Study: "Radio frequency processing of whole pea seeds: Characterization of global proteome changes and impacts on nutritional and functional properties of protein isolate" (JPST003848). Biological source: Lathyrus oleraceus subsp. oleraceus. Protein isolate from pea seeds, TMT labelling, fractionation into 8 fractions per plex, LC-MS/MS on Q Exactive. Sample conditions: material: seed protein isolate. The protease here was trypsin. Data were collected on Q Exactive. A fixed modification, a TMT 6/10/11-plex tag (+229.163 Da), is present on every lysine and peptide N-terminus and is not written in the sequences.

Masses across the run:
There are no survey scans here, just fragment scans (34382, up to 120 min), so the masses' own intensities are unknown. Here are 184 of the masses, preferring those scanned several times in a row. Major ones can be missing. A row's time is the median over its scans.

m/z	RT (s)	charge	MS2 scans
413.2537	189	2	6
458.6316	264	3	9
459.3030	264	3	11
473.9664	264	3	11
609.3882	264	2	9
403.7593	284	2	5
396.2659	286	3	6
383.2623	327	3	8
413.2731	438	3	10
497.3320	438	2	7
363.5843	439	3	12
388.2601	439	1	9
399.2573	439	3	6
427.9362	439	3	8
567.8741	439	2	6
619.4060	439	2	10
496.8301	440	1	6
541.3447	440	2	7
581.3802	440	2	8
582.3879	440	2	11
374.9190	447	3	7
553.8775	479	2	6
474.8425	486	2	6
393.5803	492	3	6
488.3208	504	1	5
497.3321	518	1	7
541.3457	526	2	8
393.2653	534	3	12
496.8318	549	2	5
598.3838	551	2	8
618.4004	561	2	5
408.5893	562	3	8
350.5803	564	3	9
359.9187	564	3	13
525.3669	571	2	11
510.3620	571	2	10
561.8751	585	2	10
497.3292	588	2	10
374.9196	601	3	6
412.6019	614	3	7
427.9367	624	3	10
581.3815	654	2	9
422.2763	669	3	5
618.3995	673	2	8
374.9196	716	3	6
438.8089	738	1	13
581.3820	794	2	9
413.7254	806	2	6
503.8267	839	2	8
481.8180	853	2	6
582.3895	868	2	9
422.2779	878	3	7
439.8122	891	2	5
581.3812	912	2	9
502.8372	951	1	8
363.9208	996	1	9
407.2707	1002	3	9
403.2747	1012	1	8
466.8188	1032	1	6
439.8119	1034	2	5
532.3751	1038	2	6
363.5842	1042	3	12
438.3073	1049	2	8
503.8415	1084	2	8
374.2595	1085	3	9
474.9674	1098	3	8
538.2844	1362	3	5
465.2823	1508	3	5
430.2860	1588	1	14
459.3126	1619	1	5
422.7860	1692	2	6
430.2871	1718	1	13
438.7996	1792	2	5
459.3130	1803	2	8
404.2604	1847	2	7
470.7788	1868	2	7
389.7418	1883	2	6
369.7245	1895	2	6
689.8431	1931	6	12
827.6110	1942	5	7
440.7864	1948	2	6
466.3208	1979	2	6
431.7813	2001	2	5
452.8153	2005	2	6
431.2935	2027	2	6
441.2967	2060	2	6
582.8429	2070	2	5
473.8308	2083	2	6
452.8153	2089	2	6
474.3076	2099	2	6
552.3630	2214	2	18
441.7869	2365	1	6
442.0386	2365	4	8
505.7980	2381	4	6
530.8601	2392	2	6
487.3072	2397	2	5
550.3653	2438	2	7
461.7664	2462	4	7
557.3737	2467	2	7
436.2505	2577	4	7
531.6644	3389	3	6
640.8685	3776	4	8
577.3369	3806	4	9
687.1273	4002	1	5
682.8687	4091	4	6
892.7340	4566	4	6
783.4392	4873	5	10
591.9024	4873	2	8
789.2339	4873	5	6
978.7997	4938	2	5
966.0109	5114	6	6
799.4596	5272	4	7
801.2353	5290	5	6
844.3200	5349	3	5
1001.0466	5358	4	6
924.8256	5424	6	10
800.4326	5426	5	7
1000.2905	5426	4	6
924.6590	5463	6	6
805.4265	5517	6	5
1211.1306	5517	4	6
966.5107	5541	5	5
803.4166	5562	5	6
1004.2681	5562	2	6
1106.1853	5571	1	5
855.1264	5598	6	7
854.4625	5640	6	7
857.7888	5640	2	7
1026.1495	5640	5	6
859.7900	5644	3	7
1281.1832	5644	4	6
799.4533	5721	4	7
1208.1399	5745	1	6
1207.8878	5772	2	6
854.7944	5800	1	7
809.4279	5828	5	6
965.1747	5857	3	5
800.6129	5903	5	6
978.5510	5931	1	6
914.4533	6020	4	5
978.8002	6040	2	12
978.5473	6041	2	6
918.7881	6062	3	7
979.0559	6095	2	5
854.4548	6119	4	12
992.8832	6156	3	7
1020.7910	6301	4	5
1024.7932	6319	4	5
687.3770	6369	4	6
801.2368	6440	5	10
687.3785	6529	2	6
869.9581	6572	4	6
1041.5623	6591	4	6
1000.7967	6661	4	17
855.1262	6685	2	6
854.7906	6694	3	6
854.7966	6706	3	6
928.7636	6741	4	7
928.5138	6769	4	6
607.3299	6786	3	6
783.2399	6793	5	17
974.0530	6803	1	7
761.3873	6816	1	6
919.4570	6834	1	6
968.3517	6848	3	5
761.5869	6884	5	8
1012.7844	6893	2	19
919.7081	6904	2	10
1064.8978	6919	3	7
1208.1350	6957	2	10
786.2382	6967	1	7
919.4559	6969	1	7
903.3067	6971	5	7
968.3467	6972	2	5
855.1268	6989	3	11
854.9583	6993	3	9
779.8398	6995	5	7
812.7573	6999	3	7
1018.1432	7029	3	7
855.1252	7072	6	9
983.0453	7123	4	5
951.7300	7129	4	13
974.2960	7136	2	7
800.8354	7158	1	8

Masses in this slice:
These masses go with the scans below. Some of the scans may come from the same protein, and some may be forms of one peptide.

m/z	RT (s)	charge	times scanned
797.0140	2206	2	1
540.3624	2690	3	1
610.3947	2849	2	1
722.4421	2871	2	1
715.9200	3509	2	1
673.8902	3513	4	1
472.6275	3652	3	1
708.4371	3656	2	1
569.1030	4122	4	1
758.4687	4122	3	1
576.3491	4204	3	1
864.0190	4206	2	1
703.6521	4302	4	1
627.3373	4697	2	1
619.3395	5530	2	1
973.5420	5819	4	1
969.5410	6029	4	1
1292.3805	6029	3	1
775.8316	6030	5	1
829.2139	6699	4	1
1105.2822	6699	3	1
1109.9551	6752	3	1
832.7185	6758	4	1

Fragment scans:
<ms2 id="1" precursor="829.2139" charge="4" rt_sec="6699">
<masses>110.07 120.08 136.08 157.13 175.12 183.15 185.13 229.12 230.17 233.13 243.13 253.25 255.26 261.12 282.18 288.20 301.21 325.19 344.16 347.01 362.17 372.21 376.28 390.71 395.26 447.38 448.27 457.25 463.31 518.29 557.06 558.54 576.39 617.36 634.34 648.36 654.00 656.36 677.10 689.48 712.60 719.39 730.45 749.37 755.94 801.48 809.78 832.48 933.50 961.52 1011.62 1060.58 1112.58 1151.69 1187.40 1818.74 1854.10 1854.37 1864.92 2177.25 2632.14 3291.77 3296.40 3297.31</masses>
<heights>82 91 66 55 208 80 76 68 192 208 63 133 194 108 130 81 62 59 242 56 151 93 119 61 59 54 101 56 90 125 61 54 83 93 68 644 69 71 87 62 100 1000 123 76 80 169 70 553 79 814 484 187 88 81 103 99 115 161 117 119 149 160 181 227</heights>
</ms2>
Candidate sequences:
1. AFAEALEVVPYTLAENAGLNPIAIVTELR, firm
Protein: a variant or close relative of T-complex protein 1 subunit delta (KIW84_070236, A0A9D4VFP7)
Ion assignments: 175.12 y1+ +R, 288.20 y2+ +L, 518.29 y4+ +TE, 617.36 y5+ +V, 730.45 y6+ +I, 801.48 y7+ +A, 1011.62 y9+ +PI, 301.21 b1+ +A, 448.27 b2+ +F, 648.36 b4+ +AE, 719.39 b5+ +A, 832.48 b6+ +L, 961.52 b7+ +E, 1060.58 b8+ +V, 157.13 internal AL-CO, 185.13 internal AL, 229.12 internal EV, 233.13 internal PY-CO, 243.13 internal LE, 261.12 internal PY, 282.18 internal PIA, 325.19 internal LNP, 344.16 internal PYT-H2O, 362.17 internal PYT, 395.26 internal PIAI, 120.08 Imm-F, 136.08 Imm-Y, 230.17 whole tag
Probably co-isolated: QFEDLAGSQDMESIVETMMQQLLSK, charge 4, m/z 829.92; its peaks: 376.28 y1+, 463.31 y2+, 576.39 y3+, 634.34 b3+, 689.48 y4+, 749.37 b4+

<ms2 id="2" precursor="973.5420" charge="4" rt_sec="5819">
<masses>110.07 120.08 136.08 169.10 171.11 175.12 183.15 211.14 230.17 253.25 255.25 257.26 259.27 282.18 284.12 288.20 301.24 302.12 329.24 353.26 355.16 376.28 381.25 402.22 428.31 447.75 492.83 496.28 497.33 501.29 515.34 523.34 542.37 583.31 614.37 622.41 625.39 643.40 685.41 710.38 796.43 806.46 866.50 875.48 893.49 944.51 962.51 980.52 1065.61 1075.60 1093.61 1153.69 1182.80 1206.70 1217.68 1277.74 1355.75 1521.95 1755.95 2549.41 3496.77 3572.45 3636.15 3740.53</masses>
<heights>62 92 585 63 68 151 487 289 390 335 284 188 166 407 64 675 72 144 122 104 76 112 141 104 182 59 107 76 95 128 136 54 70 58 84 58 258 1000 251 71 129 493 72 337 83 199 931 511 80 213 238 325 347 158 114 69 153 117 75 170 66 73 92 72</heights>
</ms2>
Candidate sequences:
1. VVSQYSSLLAPIAVDSVLSVVDSDKPNM(ox)VDLR, good
Protein: T-complex protein 1 subunit delta (KIW84_070236, A0A9D4VFP7)
Ion assignments: 175.12 y1+ +R, 288.20 y2+ +L, 1217.68 y8+, 710.38 y10++ +SD, 329.24 b1+ +V, 428.31 b2+ +V, 515.34 b3+ +S, 643.40 b4+ +Q, 806.46 b5+ +Y, 893.49 b6+ +S, 980.52 b7+ +S, 1093.61 b8+ +L, 1206.70 b9+ +L, 1277.74 b10+ +A, 796.43 y7-CH4SO+, 1153.69 y8-CH4SO+, 1355.75 y10-CH4SO+, 1755.95 y14-CH4SO+, 497.33 b3-H2O+, 625.39 b4-H2O+, 875.48 b6-H2O+, 962.51 b7-H2O+, 1075.60 b8-H2O+, 301.24 a1+, 1065.61 a8+, 169.10 internal AP, 171.11 internal AV, 183.15 internal PI-CO, 211.14 internal PI, 282.18 internal LAP, 381.25 internal PIAV, 496.28 internal PIAVD, 583.31 internal PIAVDS, 136.08 Imm-Y, 230.17 whole tag

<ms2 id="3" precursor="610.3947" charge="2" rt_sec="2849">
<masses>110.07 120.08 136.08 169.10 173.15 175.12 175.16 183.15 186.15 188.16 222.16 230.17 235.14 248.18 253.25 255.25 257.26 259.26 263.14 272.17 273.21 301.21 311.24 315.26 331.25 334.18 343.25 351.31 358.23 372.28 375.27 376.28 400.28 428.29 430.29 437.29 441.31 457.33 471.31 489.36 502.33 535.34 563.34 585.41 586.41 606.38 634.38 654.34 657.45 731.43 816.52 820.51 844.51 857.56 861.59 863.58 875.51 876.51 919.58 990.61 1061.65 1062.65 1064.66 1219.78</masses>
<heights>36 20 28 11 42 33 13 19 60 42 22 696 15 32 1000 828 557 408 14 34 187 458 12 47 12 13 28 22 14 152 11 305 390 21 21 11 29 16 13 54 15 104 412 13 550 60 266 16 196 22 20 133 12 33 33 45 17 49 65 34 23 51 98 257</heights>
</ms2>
Candidate sequences:
1. AVYAPLK, firm
Protein: protein disulfide-isomerase (KIW84_020884, A0A9D4Y8K6)
Ion assignments: 376.28 y1+ +K, 489.36 y2+ +L, 586.41 y3+ +P, 657.45 y4+ +A, 820.51 y5+ +Y, 919.58 y6+ +V, 301.21 b1+ +A, 400.28 b2+ +V, 563.34 b3+ +Y, 634.38 b4+ +A, 731.43 b5+ +P, 844.51 b6+ +L, 273.21 a1+, 372.28 a2+, 535.34 a3+, 606.38 a4+, 816.52 a6+, 1219.78 parent+, 169.10 internal AP, 235.14 internal VY-CO, 263.14 internal VY, 334.18 internal VYA, 136.08 Imm-Y, 230.17 whole tag

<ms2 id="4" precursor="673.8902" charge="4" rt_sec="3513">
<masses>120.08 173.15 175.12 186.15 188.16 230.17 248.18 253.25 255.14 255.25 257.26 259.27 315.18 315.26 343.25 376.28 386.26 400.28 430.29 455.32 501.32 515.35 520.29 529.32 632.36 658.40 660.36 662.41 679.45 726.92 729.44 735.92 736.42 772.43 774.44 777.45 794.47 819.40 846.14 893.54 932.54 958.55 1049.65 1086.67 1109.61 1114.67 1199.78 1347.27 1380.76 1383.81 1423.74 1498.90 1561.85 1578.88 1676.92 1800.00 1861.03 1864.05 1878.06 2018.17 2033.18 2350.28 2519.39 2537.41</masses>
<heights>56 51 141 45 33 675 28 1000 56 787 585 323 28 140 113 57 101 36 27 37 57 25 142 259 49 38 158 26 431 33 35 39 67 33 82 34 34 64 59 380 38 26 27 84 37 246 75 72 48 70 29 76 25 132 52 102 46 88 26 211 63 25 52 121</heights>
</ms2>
Candidate sequences:
1. IGEMPKPTASITDVDFKR, firm
Protein: Water stress and hypersensitive response domain-containing protein (KIW84_033486, A0A9D4XVY5)
Ion assignments: 175.12 y1+ +R, 679.45 y3+ +FK, 794.47 y4+ +D, 893.54 y5+ +V, 1109.61 y7+ +TD, 1380.76 y10+ +ASI, 1578.88 y12+ +PT, 2033.18 y14+ +PK, 2350.28 y17+ +GEM, 343.25 b1+ +I, 400.28 b2+ +G, 529.32 b3+ +E, 660.36 b4+ +M, 1114.67 b6+ +PK, 1383.81 b9+ +PTA, 735.92 b10++ +S, 1800.00 b13+ +ITD, 515.35 y2-NH3+, 662.41 y3-NH3+, 777.45 y4-NH3+, 1561.85 y12-NH3+, 726.92 b10-H2O++, 315.26 a1+, 501.32 a3+, 632.36 a4+, 1086.67 a6+, 120.08 Imm-F, 230.17 whole tag, 736.42 b10++ 13C

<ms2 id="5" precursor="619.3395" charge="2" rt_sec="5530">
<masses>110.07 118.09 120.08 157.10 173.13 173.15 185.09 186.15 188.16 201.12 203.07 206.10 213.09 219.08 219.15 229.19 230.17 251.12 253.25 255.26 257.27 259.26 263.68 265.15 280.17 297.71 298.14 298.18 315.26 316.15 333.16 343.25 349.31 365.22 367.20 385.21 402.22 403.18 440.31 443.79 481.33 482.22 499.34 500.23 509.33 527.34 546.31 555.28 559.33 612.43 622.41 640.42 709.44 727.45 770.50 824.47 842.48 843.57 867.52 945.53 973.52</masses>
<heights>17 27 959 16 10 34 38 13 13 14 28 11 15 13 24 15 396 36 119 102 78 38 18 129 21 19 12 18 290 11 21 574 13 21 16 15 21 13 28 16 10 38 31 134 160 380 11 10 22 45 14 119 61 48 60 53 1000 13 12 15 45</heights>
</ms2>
Candidate sequences:
1. LPSLSDMFV, firm
Protein: Water stress and hypersensitive response domain-containing protein (KIW84_033486, A0A9D4XVY5)
Ion assignments: 118.09 y1+ +V, 265.15 y2+ +F, 343.25 b1+ +L, 440.31 b2+ +P, 527.34 b3+ +S, 640.42 b4+ +L, 727.45 b5+ +S, 842.48 b6+ +D, 973.52 b7+ +M, 509.33 b3-H2O+, 622.41 b4-H2O+, 709.44 b5-H2O+, 824.47 b6-H2O+, 315.26 a1+, 499.34 a3+, 612.43 a4+, 945.53 a7+, 157.10 internal PS-CO, 173.13 internal SL-CO, 185.09 internal PS, 201.12 internal SL, 203.07 internal SD, 280.17 internal PSL-H2O, 298.14 internal LSD-H2O, 298.18 internal PSL, 316.15 internal LSD, 385.21 internal PSLS, 403.18 internal SLSD, 500.23 internal PSLSD, 120.08 Imm-F, 230.17 whole tag

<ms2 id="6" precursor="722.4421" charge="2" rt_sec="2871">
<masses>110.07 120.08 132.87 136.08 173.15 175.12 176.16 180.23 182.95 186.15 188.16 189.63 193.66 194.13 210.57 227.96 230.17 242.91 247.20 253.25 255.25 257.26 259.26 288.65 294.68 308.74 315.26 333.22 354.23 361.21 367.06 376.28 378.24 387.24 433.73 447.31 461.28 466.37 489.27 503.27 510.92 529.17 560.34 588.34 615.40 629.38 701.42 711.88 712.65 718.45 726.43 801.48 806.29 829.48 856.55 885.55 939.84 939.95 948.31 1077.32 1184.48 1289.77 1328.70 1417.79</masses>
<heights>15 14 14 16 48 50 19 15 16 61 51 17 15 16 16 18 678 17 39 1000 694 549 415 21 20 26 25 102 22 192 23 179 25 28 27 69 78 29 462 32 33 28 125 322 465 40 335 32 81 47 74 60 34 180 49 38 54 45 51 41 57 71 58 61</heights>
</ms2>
Candidate sequences:
1. MQVLQPAAK, firm
Protein: T-complex protein 1 subunit delta (KIW84_070236, A0A9D4VFP7)
Ion assignments: 376.28 y1+ +K, 447.31 y2+ +A, 615.40 y4+ +PA, 856.55 y6+ +LQ, 361.21 b1+ +M, 489.27 b2+ +Q, 588.34 b3+ +V, 701.42 b4+ +L, 829.48 b5+ +Q, 726.43 y5-NH3+, 333.22 a1+, 461.28 a2+, 560.34 a3+, 801.48 a5+, 230.17 whole tag

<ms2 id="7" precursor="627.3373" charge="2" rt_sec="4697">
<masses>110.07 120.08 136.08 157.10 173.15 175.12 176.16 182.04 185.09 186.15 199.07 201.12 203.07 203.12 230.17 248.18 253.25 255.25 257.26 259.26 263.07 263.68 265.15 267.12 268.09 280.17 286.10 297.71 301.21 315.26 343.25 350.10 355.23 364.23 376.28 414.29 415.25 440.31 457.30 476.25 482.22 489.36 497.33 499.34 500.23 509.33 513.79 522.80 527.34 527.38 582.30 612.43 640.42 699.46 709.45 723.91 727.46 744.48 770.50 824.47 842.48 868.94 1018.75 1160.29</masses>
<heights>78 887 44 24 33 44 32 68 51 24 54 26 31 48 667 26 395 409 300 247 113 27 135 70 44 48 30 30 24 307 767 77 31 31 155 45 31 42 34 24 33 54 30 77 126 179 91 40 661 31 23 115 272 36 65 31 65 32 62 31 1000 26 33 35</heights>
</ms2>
Relative to scan 5, the neutral mass is about 16.00 Da heavier. The peaks in common include scan 5's b1+, b2+, b3+, b4+, b5+, b6+ and y2+.
Candidate sequences:
1. LPSLSDM(ox)FV, firm
Protein: Water stress and hypersensitive response domain-containing protein (KIW84_033486, A0A9D4XVY5)
Ion assignments: 265.15 y2+ +FV, 343.25 b1+ +L, 440.31 b2+ +P, 527.34 b3+ +S, 640.42 b4+ +L, 727.46 b5+ +S, 842.48 b6+ +D, 509.33 b3-H2O+, 709.45 b5-H2O+, 824.47 b6-H2O+, 315.26 a1+, 499.34 a3+, 612.43 a4+, 699.46 a5+, 157.10 internal PS-CO, 185.09 internal PS, 201.12 internal SL, 203.07 internal SD, 263.07 internal DM(ox), 350.10 internal SDM(ox), 500.23 internal PSLSD, 120.08 Imm-F, 230.17 whole tag

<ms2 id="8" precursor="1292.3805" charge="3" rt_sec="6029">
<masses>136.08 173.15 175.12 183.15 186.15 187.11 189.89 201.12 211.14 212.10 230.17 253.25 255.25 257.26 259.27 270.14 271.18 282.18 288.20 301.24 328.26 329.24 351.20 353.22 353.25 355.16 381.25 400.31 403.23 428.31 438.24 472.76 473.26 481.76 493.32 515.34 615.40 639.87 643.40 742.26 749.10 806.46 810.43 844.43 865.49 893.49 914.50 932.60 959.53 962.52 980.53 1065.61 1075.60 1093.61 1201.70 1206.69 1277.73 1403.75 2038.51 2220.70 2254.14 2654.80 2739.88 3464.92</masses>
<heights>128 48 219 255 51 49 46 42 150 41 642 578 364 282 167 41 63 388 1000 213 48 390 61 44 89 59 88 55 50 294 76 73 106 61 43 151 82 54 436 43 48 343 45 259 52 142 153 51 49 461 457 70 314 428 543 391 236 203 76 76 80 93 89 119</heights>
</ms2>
Relative to scan 2, this peptide measures about 16.02 Da lighter. Shared peaks include that scan's b5+, b6+, b7+, b8+, b9+, b10+, y1+ and y2+.
Candidate sequences:
1. VVSQYSSLLAPIAVDSVLSVVDSDKPNMVDLR, firm
Protein: T-complex protein 1 subunit delta (KIW84_070236, A0A9D4VFP7)
Ion assignments: 175.12 y1+ +R, 288.20 y2+ +L, 403.23 y3+ +D, 844.43 y7+, 1201.70 y8+ +K, 1403.75 y10+ +SD, 329.24 b1+ +V, 428.31 b2+ +V, 515.34 b3+ +S, 643.40 b4+ +Q, 806.46 b5+ +Y, 893.49 b6+ +S, 980.53 b7+ +S, 1093.61 b8+ +L, 1206.69 b9+ +L, 1277.73 b10+ +A, 271.18 y2-NH3+, 962.52 b7-H2O+, 1075.60 b8-H2O+, 301.24 a1+, 400.31 a2+, 615.40 a4+, 865.49 a6+, 1065.61 a8+, 183.15 internal PI-CO, 187.11 internal VS, 201.12 internal SL, 211.14 internal PI, 212.10 internal PN, 282.18 internal LAP, 353.22 internal APIA, 381.25 internal PIAV, 136.08 Imm-Y, 230.17 whole tag

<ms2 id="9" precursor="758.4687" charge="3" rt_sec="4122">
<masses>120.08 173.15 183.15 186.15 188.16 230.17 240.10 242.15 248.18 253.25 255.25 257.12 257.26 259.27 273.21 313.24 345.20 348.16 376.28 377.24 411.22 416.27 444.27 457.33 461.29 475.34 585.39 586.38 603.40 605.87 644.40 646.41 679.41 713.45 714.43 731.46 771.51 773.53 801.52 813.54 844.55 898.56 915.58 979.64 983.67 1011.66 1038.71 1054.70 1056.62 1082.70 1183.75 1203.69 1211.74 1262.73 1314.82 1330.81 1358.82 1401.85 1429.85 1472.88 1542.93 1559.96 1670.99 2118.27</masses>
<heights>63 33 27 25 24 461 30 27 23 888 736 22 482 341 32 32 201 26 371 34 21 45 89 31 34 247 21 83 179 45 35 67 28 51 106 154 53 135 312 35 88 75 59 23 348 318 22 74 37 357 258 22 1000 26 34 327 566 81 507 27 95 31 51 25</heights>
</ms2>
Candidate sequences:
1. DVKPIAEFALQQVK, firm
Protein: protein disulfide-isomerase (KIW84_020884, A0A9D4Y8K6)
Ion assignments: 376.28 y1+ +K, 475.34 y2+ +V, 603.40 y3+ +Q, 731.46 y4+ +Q, 844.55 y5+ +L, 915.58 y6+ +A, 1262.73 y9+ +AEF, 1472.88 y11+ +PI, 345.20 b1+ +D, 444.27 b2+ +V, 801.52 b3+ +K, 1011.66 b5+ +PI, 1082.70 b6+ +A, 1211.74 b7+ +E, 1358.82 b8+ +F, 1429.85 b9+ +A, 1542.93 b10+ +L, 1670.99 b11+ +Q, 457.33 y2-H2O+, 585.39 y3-H2O+, 586.38 y3-NH3+, 713.45 y4-H2O+, 714.43 y4-NH3+, 679.41 y10-H2O++, 416.27 a2+, 773.53 a3+, 983.67 a5+, 1054.70 a6+, 1183.75 a7+, 1330.81 a8+, 1401.85 a9+, 242.15 internal LQ, 257.12 internal QQ, 348.16 internal AEF, 411.22 internal PIAE, 120.08 Imm-F, 230.17 whole tag

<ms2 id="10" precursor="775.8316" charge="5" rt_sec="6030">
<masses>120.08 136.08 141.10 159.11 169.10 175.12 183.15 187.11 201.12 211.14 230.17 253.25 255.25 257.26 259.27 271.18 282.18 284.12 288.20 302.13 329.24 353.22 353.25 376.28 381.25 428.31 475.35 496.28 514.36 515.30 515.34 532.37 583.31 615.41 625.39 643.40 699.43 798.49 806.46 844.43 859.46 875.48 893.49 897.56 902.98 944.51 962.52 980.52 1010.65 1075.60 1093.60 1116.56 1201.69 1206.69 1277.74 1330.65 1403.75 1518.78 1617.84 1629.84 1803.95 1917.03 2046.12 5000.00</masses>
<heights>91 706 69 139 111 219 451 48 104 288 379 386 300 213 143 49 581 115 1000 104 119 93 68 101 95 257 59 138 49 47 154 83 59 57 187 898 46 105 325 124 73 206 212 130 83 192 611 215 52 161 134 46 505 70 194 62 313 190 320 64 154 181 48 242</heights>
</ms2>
The same neutral mass as scan 8, in a different charge state and at about the same time. Recurring here: scan 8's b8+, b9+, b10+, y1+, y2+, y7+, y8+ and y10+.
Candidate sequences:
1. VVSQYSSLLAPIAVDSVLSVVDSDKPNMVDLR, firm
Protein: T-complex protein 1 subunit delta (KIW84_070236, A0A9D4VFP7)
Ion assignments: 175.12 y1+ +R, 288.20 y2+ +L, 844.43 y7+, 1201.69 y8+ +K, 1403.75 y10+ +SD, 1518.78 y11+ +D, 1617.84 y12+ +V, 1803.95 y14+ +SV, 1917.03 y15+ +L, 329.24 b1+ +V, 428.31 b2+ +V, 515.34 b3+ +S, 643.40 b4+ +Q, 806.46 b5+ +Y, 893.49 b6+ +S, 980.52 b7+ +S, 1093.60 b8+ +L, 1206.69 b9+ +L, 1277.74 b10+ +A, 271.18 y2-NH3+, 625.39 b4-H2O+, 875.48 b6-H2O+, 962.52 b7-H2O+, 1075.60 b8-H2O+, 141.10 internal AP-CO, 159.11 internal VS-CO, 169.10 internal AP, 183.15 internal PI-CO, 187.11 internal VS, 201.12 internal SL, 211.14 internal PI, 282.18 internal LAP, 284.12 internal VDS-H2O, 302.13 internal VDS, 353.22 internal APIA, 381.25 internal PIAV, 496.28 internal PIAVD, 583.31 internal PIAVDS, 136.08 Imm-Y, 230.17 whole tag

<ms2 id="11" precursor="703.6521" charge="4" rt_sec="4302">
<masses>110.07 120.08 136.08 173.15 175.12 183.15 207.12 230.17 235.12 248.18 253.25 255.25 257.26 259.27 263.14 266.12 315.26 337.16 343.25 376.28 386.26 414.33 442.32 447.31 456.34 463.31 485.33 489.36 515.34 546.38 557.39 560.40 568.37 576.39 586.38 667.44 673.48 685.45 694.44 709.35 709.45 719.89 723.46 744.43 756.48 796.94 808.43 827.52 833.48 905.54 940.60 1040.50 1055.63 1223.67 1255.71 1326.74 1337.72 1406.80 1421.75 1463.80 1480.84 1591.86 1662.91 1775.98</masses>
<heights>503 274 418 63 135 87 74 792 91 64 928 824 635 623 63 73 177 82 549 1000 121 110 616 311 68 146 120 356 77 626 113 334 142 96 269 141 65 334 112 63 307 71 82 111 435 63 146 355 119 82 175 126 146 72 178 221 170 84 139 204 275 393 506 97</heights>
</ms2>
Candidate sequences:
1. GVVTVAALDAEAHQALAQQYGIK, firm
Protein: protein disulfide-isomerase (KIW84_020884, A0A9D4Y8K6)
Ion assignments: 376.28 y1+ +K, 489.36 y2+ +I, 546.38 y3+ +G, 709.45 y4+ +Y, 386.26 b2+ +GV, 485.33 b3+ +V, 586.38 b4+ +T, 685.45 b5+ +V, 756.48 b6+ +A, 827.52 b7+ +A, 940.60 b8+ +L, 1055.63 b9+ +D, 1255.71 b11+ +AE, 1326.74 b12+ +A, 1463.80 b13+ +H, 1591.86 b14+ +Q, 1662.91 b15+ +A, 1775.98 b16+ +L, 568.37 b4-H2O+, 667.44 b5-H2O+, 266.12 internal HQ, 337.16 internal AHQ, 110.07 Imm-H, 136.08 Imm-Y, 230.17 whole tag

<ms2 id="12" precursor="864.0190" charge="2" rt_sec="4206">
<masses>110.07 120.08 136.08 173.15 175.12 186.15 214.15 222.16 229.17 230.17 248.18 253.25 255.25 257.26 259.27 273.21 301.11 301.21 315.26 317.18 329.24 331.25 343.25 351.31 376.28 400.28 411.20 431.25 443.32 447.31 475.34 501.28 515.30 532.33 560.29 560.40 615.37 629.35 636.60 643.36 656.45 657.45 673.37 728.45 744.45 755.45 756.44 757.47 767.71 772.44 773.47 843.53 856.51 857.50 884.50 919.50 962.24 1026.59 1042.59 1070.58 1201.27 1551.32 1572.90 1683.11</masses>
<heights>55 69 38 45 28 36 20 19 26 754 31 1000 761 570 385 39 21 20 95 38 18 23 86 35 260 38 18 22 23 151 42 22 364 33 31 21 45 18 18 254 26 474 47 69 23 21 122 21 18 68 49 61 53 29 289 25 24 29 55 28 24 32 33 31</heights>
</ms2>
Candidate sequences:
1. IGDQIQWPLAK, firm
Protein: Senescence domain-containing protein (KIW84_073925, A0A9D4VPY0)
Ion assignments: 376.28 y1+ +K, 447.31 y2+ +A, 560.40 y3+ +L, 657.45 y4+ +P, 843.53 y5+ +W, 343.25 b1+ +I, 400.28 b2+ +G, 515.30 b3+ +D, 643.36 b4+ +Q, 756.44 b5+ +I, 884.50 b6+ +Q, 1070.58 b7+ +W, 315.26 a1+, 615.37 a4+, 728.45 a5+, 856.51 a6+, 1042.59 a7+, 301.11 internal GDQ, 230.17 whole tag

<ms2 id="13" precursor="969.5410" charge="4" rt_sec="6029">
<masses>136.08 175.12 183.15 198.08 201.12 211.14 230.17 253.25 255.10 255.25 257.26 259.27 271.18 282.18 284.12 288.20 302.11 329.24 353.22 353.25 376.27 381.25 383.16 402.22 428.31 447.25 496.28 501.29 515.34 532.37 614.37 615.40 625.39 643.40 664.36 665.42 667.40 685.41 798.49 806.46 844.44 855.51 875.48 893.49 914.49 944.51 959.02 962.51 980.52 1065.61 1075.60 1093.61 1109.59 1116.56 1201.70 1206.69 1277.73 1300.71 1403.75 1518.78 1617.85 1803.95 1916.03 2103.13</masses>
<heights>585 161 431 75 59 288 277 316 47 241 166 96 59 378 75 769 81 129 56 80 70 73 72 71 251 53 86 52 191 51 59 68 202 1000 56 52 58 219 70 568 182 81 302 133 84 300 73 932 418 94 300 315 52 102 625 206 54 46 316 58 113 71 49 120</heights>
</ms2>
Same neutral mass as scan 10, at another charge and at about the same time. The peaks in common include scan 10's y1+, y2+, y7+, y8+, y10+, y11+, y12+ and y14+.
Candidate sequences:
1. VVSQYSSLLAPIAVDSVLSVVDSDKPNMVDLR, firm
Protein: T-complex protein 1 subunit delta (KIW84_070236, A0A9D4VFP7)
Ion assignments: 175.12 y1+ +R, 288.20 y2+ +L, 844.44 y7+, 1201.70 y8+ +K, 1403.75 y10+ +SD, 1518.78 y11+ +D, 1617.85 y12+ +V, 1803.95 y14+ +SV, 959.02 y15++ +L, 2103.13 y17+ +SV, 1109.59 y18++ +D, 329.24 b1+ +V, 428.31 b2+ +V, 515.34 b3+ +S, 643.40 b4+ +Q, 806.46 b5+ +Y, 893.49 b6+ +S, 980.52 b7+ +S, 1093.61 b8+ +L, 1206.69 b9+ +L, 1277.73 b10+ +A, 271.18 y2-NH3+, 625.39 b4-H2O+, 875.48 b6-H2O+, 962.51 b7-H2O+, 1075.60 b8-H2O+, 615.40 a4+, 1065.61 a8+, 183.15 internal PI-CO, 201.12 internal SL, 211.14 internal PI, 282.18 internal LAP, 353.22 internal APIA, 381.25 internal PIAV, 496.28 internal PIAVD, 136.08 Imm-Y, 230.17 whole tag

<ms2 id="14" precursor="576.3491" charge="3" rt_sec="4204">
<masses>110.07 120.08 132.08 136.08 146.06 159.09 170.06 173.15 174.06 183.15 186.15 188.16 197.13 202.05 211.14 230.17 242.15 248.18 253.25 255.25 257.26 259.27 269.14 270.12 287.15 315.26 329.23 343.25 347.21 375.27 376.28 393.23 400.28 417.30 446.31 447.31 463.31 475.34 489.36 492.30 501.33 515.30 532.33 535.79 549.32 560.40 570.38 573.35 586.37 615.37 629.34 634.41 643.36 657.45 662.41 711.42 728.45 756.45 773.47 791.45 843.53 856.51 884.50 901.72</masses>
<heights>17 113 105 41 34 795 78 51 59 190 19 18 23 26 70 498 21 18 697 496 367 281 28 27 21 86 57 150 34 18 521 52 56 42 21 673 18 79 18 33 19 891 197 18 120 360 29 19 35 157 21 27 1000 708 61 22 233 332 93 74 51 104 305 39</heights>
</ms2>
The same neutral mass as scan 12, in a different charge state and at about the same time. Recurring here: that scan's b4+, b5+, b6+, y1+, y2+, y3+, y4+ and y5+.
Candidate sequences:
1. IGDQIQWPLAK, firm
Protein: Senescence domain-containing protein (KIW84_073925, A0A9D4VPY0)
Ion assignments: 376.28 y1+ +K, 447.31 y2+ +A, 560.40 y3+ +L, 657.45 y4+ +P, 329.23 y4++, 843.53 y5+ +W, 343.25 b1+ +I, 400.28 b2+ +G, 515.30 b3+ +D, 643.36 b4+ +Q, 756.45 b5+ +I, 884.50 b6+ +Q, 315.26 a1+, 615.37 a4+, 728.45 a5+, 856.51 a6+, 183.15 internal PL-CO, 211.14 internal PL, 242.15 internal QI, 159.09 Imm-W, 230.17 whole tag

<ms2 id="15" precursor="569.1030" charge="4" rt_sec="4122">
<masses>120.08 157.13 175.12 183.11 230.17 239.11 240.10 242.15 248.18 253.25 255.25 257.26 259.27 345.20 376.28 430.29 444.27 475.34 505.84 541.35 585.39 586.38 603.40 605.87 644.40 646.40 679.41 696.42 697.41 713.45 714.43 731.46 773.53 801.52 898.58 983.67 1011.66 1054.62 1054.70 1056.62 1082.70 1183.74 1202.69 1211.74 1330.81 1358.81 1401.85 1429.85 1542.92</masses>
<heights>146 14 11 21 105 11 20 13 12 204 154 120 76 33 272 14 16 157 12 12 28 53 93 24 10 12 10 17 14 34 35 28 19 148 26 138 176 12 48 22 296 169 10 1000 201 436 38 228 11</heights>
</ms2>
Same neutral mass as scan 9, at another charge and at about the same time. Shared peaks include that scan's b7+, b8+, b9+, b10+, y1+, y2+, y3+ and y4+.
Candidate sequences:
1. DVKPIAEFALQQVK, firm
Protein: protein disulfide-isomerase (KIW84_020884, A0A9D4Y8K6)
Ion assignments: 376.28 y1+ +K, 475.34 y2+ +V, 603.40 y3+ +Q, 731.46 y4+ +Q, 345.20 b1+ +D, 444.27 b2+ +V, 801.52 b3+ +K, 898.58 b4+ +P, 1011.66 b5+ +I, 1082.70 b6+ +A, 1211.74 b7+ +E, 1358.81 b8+ +F, 1429.85 b9+ +A, 1542.92 b10+ +L, 585.39 y3-H2O+, 586.38 y3-NH3+, 713.45 y4-H2O+, 714.43 y4-NH3+, 679.41 y10-H2O++, 773.53 a3+, 983.67 a5+, 1054.70 a6+, 1183.74 a7+, 1330.81 a8+, 1401.85 a9+, 242.15 internal LQ, 120.08 Imm-F, 230.17 whole tag

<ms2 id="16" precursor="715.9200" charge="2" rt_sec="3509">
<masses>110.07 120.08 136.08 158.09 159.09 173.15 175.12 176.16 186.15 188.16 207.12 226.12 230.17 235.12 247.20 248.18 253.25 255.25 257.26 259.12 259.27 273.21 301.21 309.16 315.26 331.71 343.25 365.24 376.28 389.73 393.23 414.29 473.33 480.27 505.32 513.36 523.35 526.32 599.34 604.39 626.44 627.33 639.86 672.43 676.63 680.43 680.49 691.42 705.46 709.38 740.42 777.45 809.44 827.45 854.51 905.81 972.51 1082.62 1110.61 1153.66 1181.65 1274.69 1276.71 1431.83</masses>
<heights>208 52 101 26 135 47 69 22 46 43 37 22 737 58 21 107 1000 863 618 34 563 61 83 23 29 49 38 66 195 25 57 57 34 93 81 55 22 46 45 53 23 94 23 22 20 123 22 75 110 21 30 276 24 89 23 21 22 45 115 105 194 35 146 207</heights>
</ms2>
Candidate sequences:
1. YSFLSVEK, good
Protein: Senescence domain-containing protein (KIW84_073925, A0A9D4VPY0)
Ion assignments: 376.28 y1+ +K, 505.32 y2+ +E, 604.39 y3+ +V, 691.42 y4+ +S, 393.23 b1+ +Y, 480.27 b2+ +S, 627.33 b3+ +F, 740.42 b4+ +L, 827.45 b5+ +S, 809.44 b5-H2O+, 365.24 a1+, 599.34 a3+, 120.08 Imm-F, 136.08 Imm-Y, 230.17 whole tag

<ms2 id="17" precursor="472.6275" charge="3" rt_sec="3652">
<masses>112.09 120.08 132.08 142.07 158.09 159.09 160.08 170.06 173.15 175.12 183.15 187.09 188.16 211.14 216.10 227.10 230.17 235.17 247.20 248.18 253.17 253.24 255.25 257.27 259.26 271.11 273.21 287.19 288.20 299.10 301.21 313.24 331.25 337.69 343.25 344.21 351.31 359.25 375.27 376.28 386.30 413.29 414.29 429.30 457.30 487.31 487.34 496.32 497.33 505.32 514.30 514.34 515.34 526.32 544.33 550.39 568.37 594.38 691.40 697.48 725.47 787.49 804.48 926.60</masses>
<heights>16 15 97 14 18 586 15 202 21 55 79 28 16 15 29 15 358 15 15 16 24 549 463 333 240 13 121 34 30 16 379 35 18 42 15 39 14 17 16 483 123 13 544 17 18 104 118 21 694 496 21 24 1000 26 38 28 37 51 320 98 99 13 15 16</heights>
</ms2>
Candidate sequences:
1. ALTPIWEK, firm
Protein: protein disulfide-isomerase (KIW84_020884, A0A9D4Y8K6)
Ion assignments: 376.28 y1+ +K, 505.32 y2+ +E, 253.17 y2++, 691.40 y3+ +W, 804.48 y4+ +I, 301.21 b1+ +A, 414.29 b2+ +L, 515.34 b3+ +T, 725.47 b5+ +PI, 359.25 y1-NH3+, 487.31 y2-H2O+, 337.69 y3-NH3++, 497.33 b3-H2O+, 594.38 b4-H2O+, 273.21 a1+, 386.30 a2+, 487.34 a3+, 697.48 a5+, 183.15 internal PI-CO, 211.14 internal PI, 159.09 Imm-W, 230.17 whole tag

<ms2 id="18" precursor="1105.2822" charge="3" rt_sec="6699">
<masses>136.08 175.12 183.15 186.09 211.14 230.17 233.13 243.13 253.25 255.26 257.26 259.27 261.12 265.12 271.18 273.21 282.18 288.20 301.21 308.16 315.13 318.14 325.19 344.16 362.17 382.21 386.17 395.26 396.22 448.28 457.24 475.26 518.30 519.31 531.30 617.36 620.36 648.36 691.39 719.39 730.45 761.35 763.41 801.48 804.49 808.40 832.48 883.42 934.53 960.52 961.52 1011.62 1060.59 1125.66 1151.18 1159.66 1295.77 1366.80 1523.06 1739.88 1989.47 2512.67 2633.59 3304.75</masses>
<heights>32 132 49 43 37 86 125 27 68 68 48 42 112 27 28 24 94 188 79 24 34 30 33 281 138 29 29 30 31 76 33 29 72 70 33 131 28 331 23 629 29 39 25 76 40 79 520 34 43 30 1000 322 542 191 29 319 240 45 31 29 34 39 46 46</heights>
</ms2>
Same neutral mass as scan 1, at another charge and at about the same time. The peaks in common include that scan's b8+, y1+, y2+, y4+, y5+, y6+, y7+ and y9+.
Candidate sequences:
1. AFAEALEVVPYTLAENAGLNPIAIVTELR, firm
Protein: a variant or close relative of T-complex protein 1 subunit delta (KIW84_070236, A0A9D4VFP7)
Ion assignments: 175.12 y1+ +R, 288.20 y2+ +L, 518.30 y4+ +TE, 617.36 y5+ +V, 730.45 y6+ +I, 801.48 y7+ +A, 1011.62 y9+ +PI, 1125.66 y10+ +N, 1295.77 y12+ +GL, 1366.80 y13+ +A, 301.21 b1+ +A, 448.28 b2+ +F, 519.31 b3+ +A, 648.36 b4+ +E, 719.39 b5+ +A, 832.48 b6+ +L, 961.52 b7+ +E, 1060.59 b8+ +V, 1159.66 b9+ +V, 271.18 y2-NH3+, 273.21 a1+, 620.36 a4+, 691.39 a5+, 804.49 a6+, 183.15 internal PI-CO, 186.09 internal NA, 211.14 internal PI, 233.13 internal PY-CO, 243.13 internal LE, 261.12 internal PY, 265.12 internal YT, 282.18 internal PIA, 315.13 internal AEN, 325.19 internal LNP, 344.16 internal PYT-H2O, 362.17 internal PYT, 382.21 internal GLNP, 386.17 internal AENA, 395.26 internal PIAI, 396.22 internal NPIA, 475.26 internal PYTL, 136.08 Imm-Y, 230.17 whole tag

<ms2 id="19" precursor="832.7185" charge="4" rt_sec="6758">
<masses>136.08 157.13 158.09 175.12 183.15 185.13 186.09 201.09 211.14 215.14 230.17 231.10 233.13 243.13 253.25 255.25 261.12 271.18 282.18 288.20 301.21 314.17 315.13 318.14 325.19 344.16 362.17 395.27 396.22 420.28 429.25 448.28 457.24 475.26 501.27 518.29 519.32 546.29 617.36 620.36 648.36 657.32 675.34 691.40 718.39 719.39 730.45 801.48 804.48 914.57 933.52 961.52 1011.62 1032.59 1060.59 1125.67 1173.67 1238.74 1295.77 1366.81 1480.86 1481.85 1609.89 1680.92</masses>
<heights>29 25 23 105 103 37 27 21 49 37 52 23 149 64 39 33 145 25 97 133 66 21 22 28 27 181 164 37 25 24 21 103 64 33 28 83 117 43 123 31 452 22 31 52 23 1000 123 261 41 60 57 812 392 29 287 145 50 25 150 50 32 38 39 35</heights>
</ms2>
Candidate sequences:
1. AFAEALEVIPYTLAENAGLNPIAIVTELR, firm
Protein: T-complex protein 1 subunit delta (KIW84_070236, A0A9D4VFP7)
Ion assignments: 175.12 y1+ +R, 288.20 y2+ +L, 518.29 y4+ +TE, 617.36 y5+ +V, 730.45 y6+ +I, 801.48 y7+ +A, 914.57 y8+ +I, 1011.62 y9+ +P, 1125.67 y10+ +N, 1238.74 y11+ +L, 1295.77 y12+ +G, 1366.81 y13+ +A, 1480.86 y14+ +N, 1609.89 y15+ +E, 1680.92 y16+ +A, 301.21 b1+ +A, 448.28 b2+ +F, 519.32 b3+ +A, 648.36 b4+ +E, 719.39 b5+ +A, 961.52 b7+ +LE, 1060.59 b8+ +V, 1173.67 b9+ +I, 158.09 y1-NH3+, 271.18 y2-NH3+, 501.27 y4-NH3+, 420.28 a2+, 620.36 a4+, 691.40 a5+, 933.52 a7+, 1032.59 a8+, 157.13 internal AL-CO, 183.15 internal IP-CO, 185.13 internal AL, 186.09 internal NA, 201.09 internal AE, 211.14 internal IP, 215.14 internal TL, 231.10 internal TE, 233.13 internal PY-CO, 243.13 internal LE, 261.12 internal PY, 282.18 internal PIA, 314.17 internal EAL, 315.13 internal AEN, 325.19 internal LNP, 344.16 internal PYT-H2O, 362.17 internal PYT, 395.27 internal PIAI, 396.22 internal NPIA, 475.26 internal IPYT, 546.29 internal PYTLA, 675.34 internal PYTLAE, 136.08 Imm-Y, 230.17 whole tag, 1481.85 y14+ 13C

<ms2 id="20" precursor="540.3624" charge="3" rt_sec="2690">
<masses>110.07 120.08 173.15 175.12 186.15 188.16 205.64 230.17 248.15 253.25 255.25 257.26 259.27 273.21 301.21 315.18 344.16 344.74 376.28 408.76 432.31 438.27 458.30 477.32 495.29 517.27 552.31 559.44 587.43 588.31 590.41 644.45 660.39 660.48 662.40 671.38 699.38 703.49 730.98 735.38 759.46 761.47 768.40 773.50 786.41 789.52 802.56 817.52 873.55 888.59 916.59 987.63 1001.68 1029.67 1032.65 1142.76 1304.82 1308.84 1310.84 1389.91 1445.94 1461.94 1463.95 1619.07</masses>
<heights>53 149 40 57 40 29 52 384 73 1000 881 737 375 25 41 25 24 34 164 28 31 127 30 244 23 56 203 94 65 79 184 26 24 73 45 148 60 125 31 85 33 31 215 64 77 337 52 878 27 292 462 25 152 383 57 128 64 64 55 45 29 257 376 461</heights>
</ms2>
Candidate sequences:
1. KTEVLLTK, firm
Protein: Proteasome subunit beta (KIW84_035184, A0A9D5B5E5)
Ion assignments: 376.28 y1+ +K, 477.32 y2+ +T, 590.41 y3+ +L, 703.49 y4+ +L, 802.56 y5+ +V, 1032.65 y7+ +TE, 587.43 b1+ +K, 344.74 b2++ +T, 817.52 b3+ +E, 916.59 b4+ +V, 1029.67 b5+ +L, 1142.76 b6+ +L, 559.44 a1+, 660.48 a2+, 789.52 a3+, 888.59 a4+, 1001.68 a5+, 1619.07 parent+, 230.17 whole tag

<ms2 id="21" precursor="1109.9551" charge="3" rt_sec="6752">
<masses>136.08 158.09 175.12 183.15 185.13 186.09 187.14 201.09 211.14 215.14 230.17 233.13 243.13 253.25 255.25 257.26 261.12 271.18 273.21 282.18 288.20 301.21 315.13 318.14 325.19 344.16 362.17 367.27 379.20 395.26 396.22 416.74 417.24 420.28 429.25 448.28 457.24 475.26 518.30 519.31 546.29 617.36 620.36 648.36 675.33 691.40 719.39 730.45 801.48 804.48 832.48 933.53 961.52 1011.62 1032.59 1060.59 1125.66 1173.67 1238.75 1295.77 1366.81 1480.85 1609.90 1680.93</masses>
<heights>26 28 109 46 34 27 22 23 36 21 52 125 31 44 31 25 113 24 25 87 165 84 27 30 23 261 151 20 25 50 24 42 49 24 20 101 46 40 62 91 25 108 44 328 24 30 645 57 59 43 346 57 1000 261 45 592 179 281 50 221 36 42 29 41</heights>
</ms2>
Same neutral mass as scan 19, at another charge and at about the same time. Recurring here: scan 19's y9+, y10+, y11+, y12+, y13+, y14+, y15+ and y16+.
Candidate sequences:
1. AFAEALEVIPYTLAENAGLNPIAIVTELR, firm
Protein: T-complex protein 1 subunit delta (KIW84_070236, A0A9D4VFP7)
Ion assignments: 175.12 y1+ +R, 288.20 y2+ +L, 417.24 y3+ +E, 518.30 y4+ +T, 617.36 y5+ +V, 730.45 y6+ +I, 801.48 y7+ +A, 1011.62 y9+ +PI, 1125.66 y10+ +N, 1238.75 y11+ +L, 1295.77 y12+ +G, 1366.81 y13+ +A, 1480.85 y14+ +N, 1609.90 y15+ +E, 1680.93 y16+ +A, 301.21 b1+ +A, 448.28 b2+ +F, 519.31 b3+ +A, 648.36 b4+ +E, 719.39 b5+ +A, 832.48 b6+ +L, 961.52 b7+ +E, 1060.59 b8+ +V, 1173.67 b9+ +I, 158.09 y1-NH3+, 271.18 y2-NH3+, 273.21 a1+, 420.28 a2+, 620.36 a4+, 691.40 a5+, 804.48 a6+, 933.53 a7+, 1032.59 a8+, 183.15 internal IP-CO, 185.13 internal AL, 186.09 internal NA, 187.14 internal TL-CO, 201.09 internal AE, 211.14 internal IP, 215.14 internal TL, 233.13 internal PY-CO, 243.13 internal LE, 261.12 internal PY, 282.18 internal PIA, 315.13 internal AEN, 325.19 internal LNP, 344.16 internal PYT-H2O, 362.17 internal PYT, 395.26 internal PIAI, 396.22 internal NPIA, 475.26 internal IPYT, 546.29 internal PYTLA, 675.33 internal PYTLAE, 136.08 Imm-Y, 230.17 whole tag

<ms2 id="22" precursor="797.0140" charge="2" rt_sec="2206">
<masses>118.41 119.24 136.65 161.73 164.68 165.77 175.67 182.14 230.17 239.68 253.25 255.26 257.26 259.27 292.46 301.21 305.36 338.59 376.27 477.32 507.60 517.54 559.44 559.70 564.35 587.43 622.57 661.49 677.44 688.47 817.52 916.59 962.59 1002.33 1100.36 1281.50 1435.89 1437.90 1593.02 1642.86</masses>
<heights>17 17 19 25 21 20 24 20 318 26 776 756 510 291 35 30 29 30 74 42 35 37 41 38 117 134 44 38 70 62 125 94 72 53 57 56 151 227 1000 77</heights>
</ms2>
Candidate sequences:
1. KTEVLSTK, good
Protein: a variant or close relative of Proteasome subunit beta (KIW84_035184, A0A9D5B5E5)
Ion assignments: 376.27 y1+ +K, 477.32 y2+ +T, 564.35 y3+ +S, 677.44 y4+ +L, 587.43 b1+ +K, 688.47 b2+ +T, 817.52 b3+ +E, 916.59 b4+ +V, 559.44 a1+, 1593.02 parent+, 230.17 whole tag

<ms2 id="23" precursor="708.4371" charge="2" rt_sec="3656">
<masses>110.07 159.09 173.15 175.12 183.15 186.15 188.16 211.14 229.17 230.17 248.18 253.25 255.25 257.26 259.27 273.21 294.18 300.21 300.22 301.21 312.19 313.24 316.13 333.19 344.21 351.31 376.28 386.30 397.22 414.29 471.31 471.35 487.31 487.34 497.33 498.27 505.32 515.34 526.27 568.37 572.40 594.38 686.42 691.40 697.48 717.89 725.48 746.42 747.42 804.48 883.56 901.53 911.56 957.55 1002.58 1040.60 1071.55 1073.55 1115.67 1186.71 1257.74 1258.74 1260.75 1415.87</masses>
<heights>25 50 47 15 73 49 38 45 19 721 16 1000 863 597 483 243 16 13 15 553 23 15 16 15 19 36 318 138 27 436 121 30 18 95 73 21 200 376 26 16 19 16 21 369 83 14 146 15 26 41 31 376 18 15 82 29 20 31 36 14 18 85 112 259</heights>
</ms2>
Same neutral mass as scan 17, in a different charge state and at about the same time. Shared peaks include scan 17's b1+, b2+, b3+, b5+, y1+, y2+, y3+ and y4+.
Candidate sequences:
1. ALTPIWEK, firm
Protein: protein disulfide-isomerase (KIW84_020884, A0A9D4Y8K6)
Ion assignments: 376.28 y1+ +K, 505.32 y2+ +E, 691.40 y3+ +W, 804.48 y4+ +I, 901.53 y5+ +P, 1002.58 y6+ +T, 1115.67 y7+ +L, 301.21 b1+ +A, 414.29 b2+ +L, 515.34 b3+ +T, 725.48 b5+ +PI, 911.56 b6+ +W, 1040.60 b7+ +E, 487.31 y2-H2O+, 497.33 b3-H2O+, 594.38 b4-H2O+, 273.21 a1+, 386.30 a2+, 487.34 a3+, 697.48 a5+, 883.56 a6+, 1415.87 parent+, 183.15 internal PI-CO, 211.14 internal PI, 294.18 internal LTP-H2O, 312.19 internal LTP, 316.13 internal WE, 397.22 internal PIW, 498.27 internal TPIW, 526.27 internal PIWE, 159.09 Imm-W, 230.17 whole tag

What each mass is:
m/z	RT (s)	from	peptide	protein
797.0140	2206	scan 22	KTEVLSTK	a variant or close relative of Proteasome subunit beta (A0A9D5B5E5)
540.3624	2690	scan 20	KTEVLLTK	Proteasome subunit beta (A0A9D5B5E5)
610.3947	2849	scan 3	AVYAPLK	protein disulfide-isomerase (A0A9D4Y8K6)
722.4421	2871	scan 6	MQVLQPAAK	T-complex protein 1 subunit delta (A0A9D4VFP7)
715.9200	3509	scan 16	YSFLSVEK	Senescence domain-containing protein (A0A9D4VPY0)
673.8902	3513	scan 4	IGEMPKPTASITDVDFKR	Water stress and hypersensitive response domain-containing protein (A0A9D4XVY5)
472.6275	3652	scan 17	ALTPIWEK	protein disulfide-isomerase (A0A9D4Y8K6)
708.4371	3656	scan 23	ALTPIWEK	protein disulfide-isomerase (A0A9D4Y8K6)
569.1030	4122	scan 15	DVKPIAEFALQQVK	protein disulfide-isomerase (A0A9D4Y8K6)
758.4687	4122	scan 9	DVKPIAEFALQQVK	protein disulfide-isomerase (A0A9D4Y8K6)
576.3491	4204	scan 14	IGDQIQWPLAK	Senescence domain-containing protein (A0A9D4VPY0)
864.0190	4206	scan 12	IGDQIQWPLAK	Senescence domain-containing protein (A0A9D4VPY0)
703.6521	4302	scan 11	GVVTVAALDAEAHQALAQQYGIK	protein disulfide-isomerase (A0A9D4Y8K6)
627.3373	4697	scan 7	LPSLSDM(ox)FV	Water stress and hypersensitive response domain-containing protein (A0A9D4XVY5)
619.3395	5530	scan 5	LPSLSDMFV	Water stress and hypersensitive response domain-containing protein (A0A9D4XVY5)
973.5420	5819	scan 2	VVSQYSSLLAPIAVDSVLSVVDSDKPNM(ox)VDLR	T-complex protein 1 subunit delta (A0A9D4VFP7)
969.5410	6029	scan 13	VVSQYSSLLAPIAVDSVLSVVDSDKPNMVDLR	T-complex protein 1 subunit delta (A0A9D4VFP7)
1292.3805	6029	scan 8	VVSQYSSLLAPIAVDSVLSVVDSDKPNMVDLR	T-complex protein 1 subunit delta (A0A9D4VFP7)
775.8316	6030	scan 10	VVSQYSSLLAPIAVDSVLSVVDSDKPNMVDLR	T-complex protein 1 subunit delta (A0A9D4VFP7)
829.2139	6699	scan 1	AFAEALEVVPYTLAENAGLNPIAIVTELR	a variant or close relative of T-complex protein 1 subunit delta (A0A9D4VFP7)
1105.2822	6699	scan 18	AFAEALEVVPYTLAENAGLNPIAIVTELR	a variant or close relative of T-complex protein 1 subunit delta (A0A9D4VFP7)
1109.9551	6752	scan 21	AFAEALEVIPYTLAENAGLNPIAIVTELR	T-complex protein 1 subunit delta (A0A9D4VFP7)
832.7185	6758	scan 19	AFAEALEVIPYTLAENAGLNPIAIVTELR	T-complex protein 1 subunit delta (A0A9D4VFP7)

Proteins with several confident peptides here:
- Scans 1, 2, 6, 8, 10, 13, 18, 19 and 21: 4 peptides of T-complex protein 1 subunit delta (KIW84_070236, A0A9D4VFP7) or of its close relatives.
- Scans 3, 9, 11, 15, 17 and 23: 4 peptides of protein disulfide-isomerase (KIW84_020884, A0A9D4Y8K6). These scans cover residues 64-71, 78-100, 122-135 and 363-369 of its 435 residues.
- Scans 4, 5 and 7: 2 peptides of Water stress and hypersensitive response domain-containing protein (KIW84_033486, A0A9D4XVY5). These scans cover residues 146-163 and 274-282 of its 282 residues.
- Scans 12, 14 and 16: 2 peptides of Senescence domain-containing protein (KIW84_073925, A0A9D4VPY0). These scans cover residues 126-136 and 195-202 of its 441 residues.
- Scans 20 and 22: 2 peptides of Proteasome subunit beta (KIW84_035184, A0A9D5B5E5) or of its close relatives.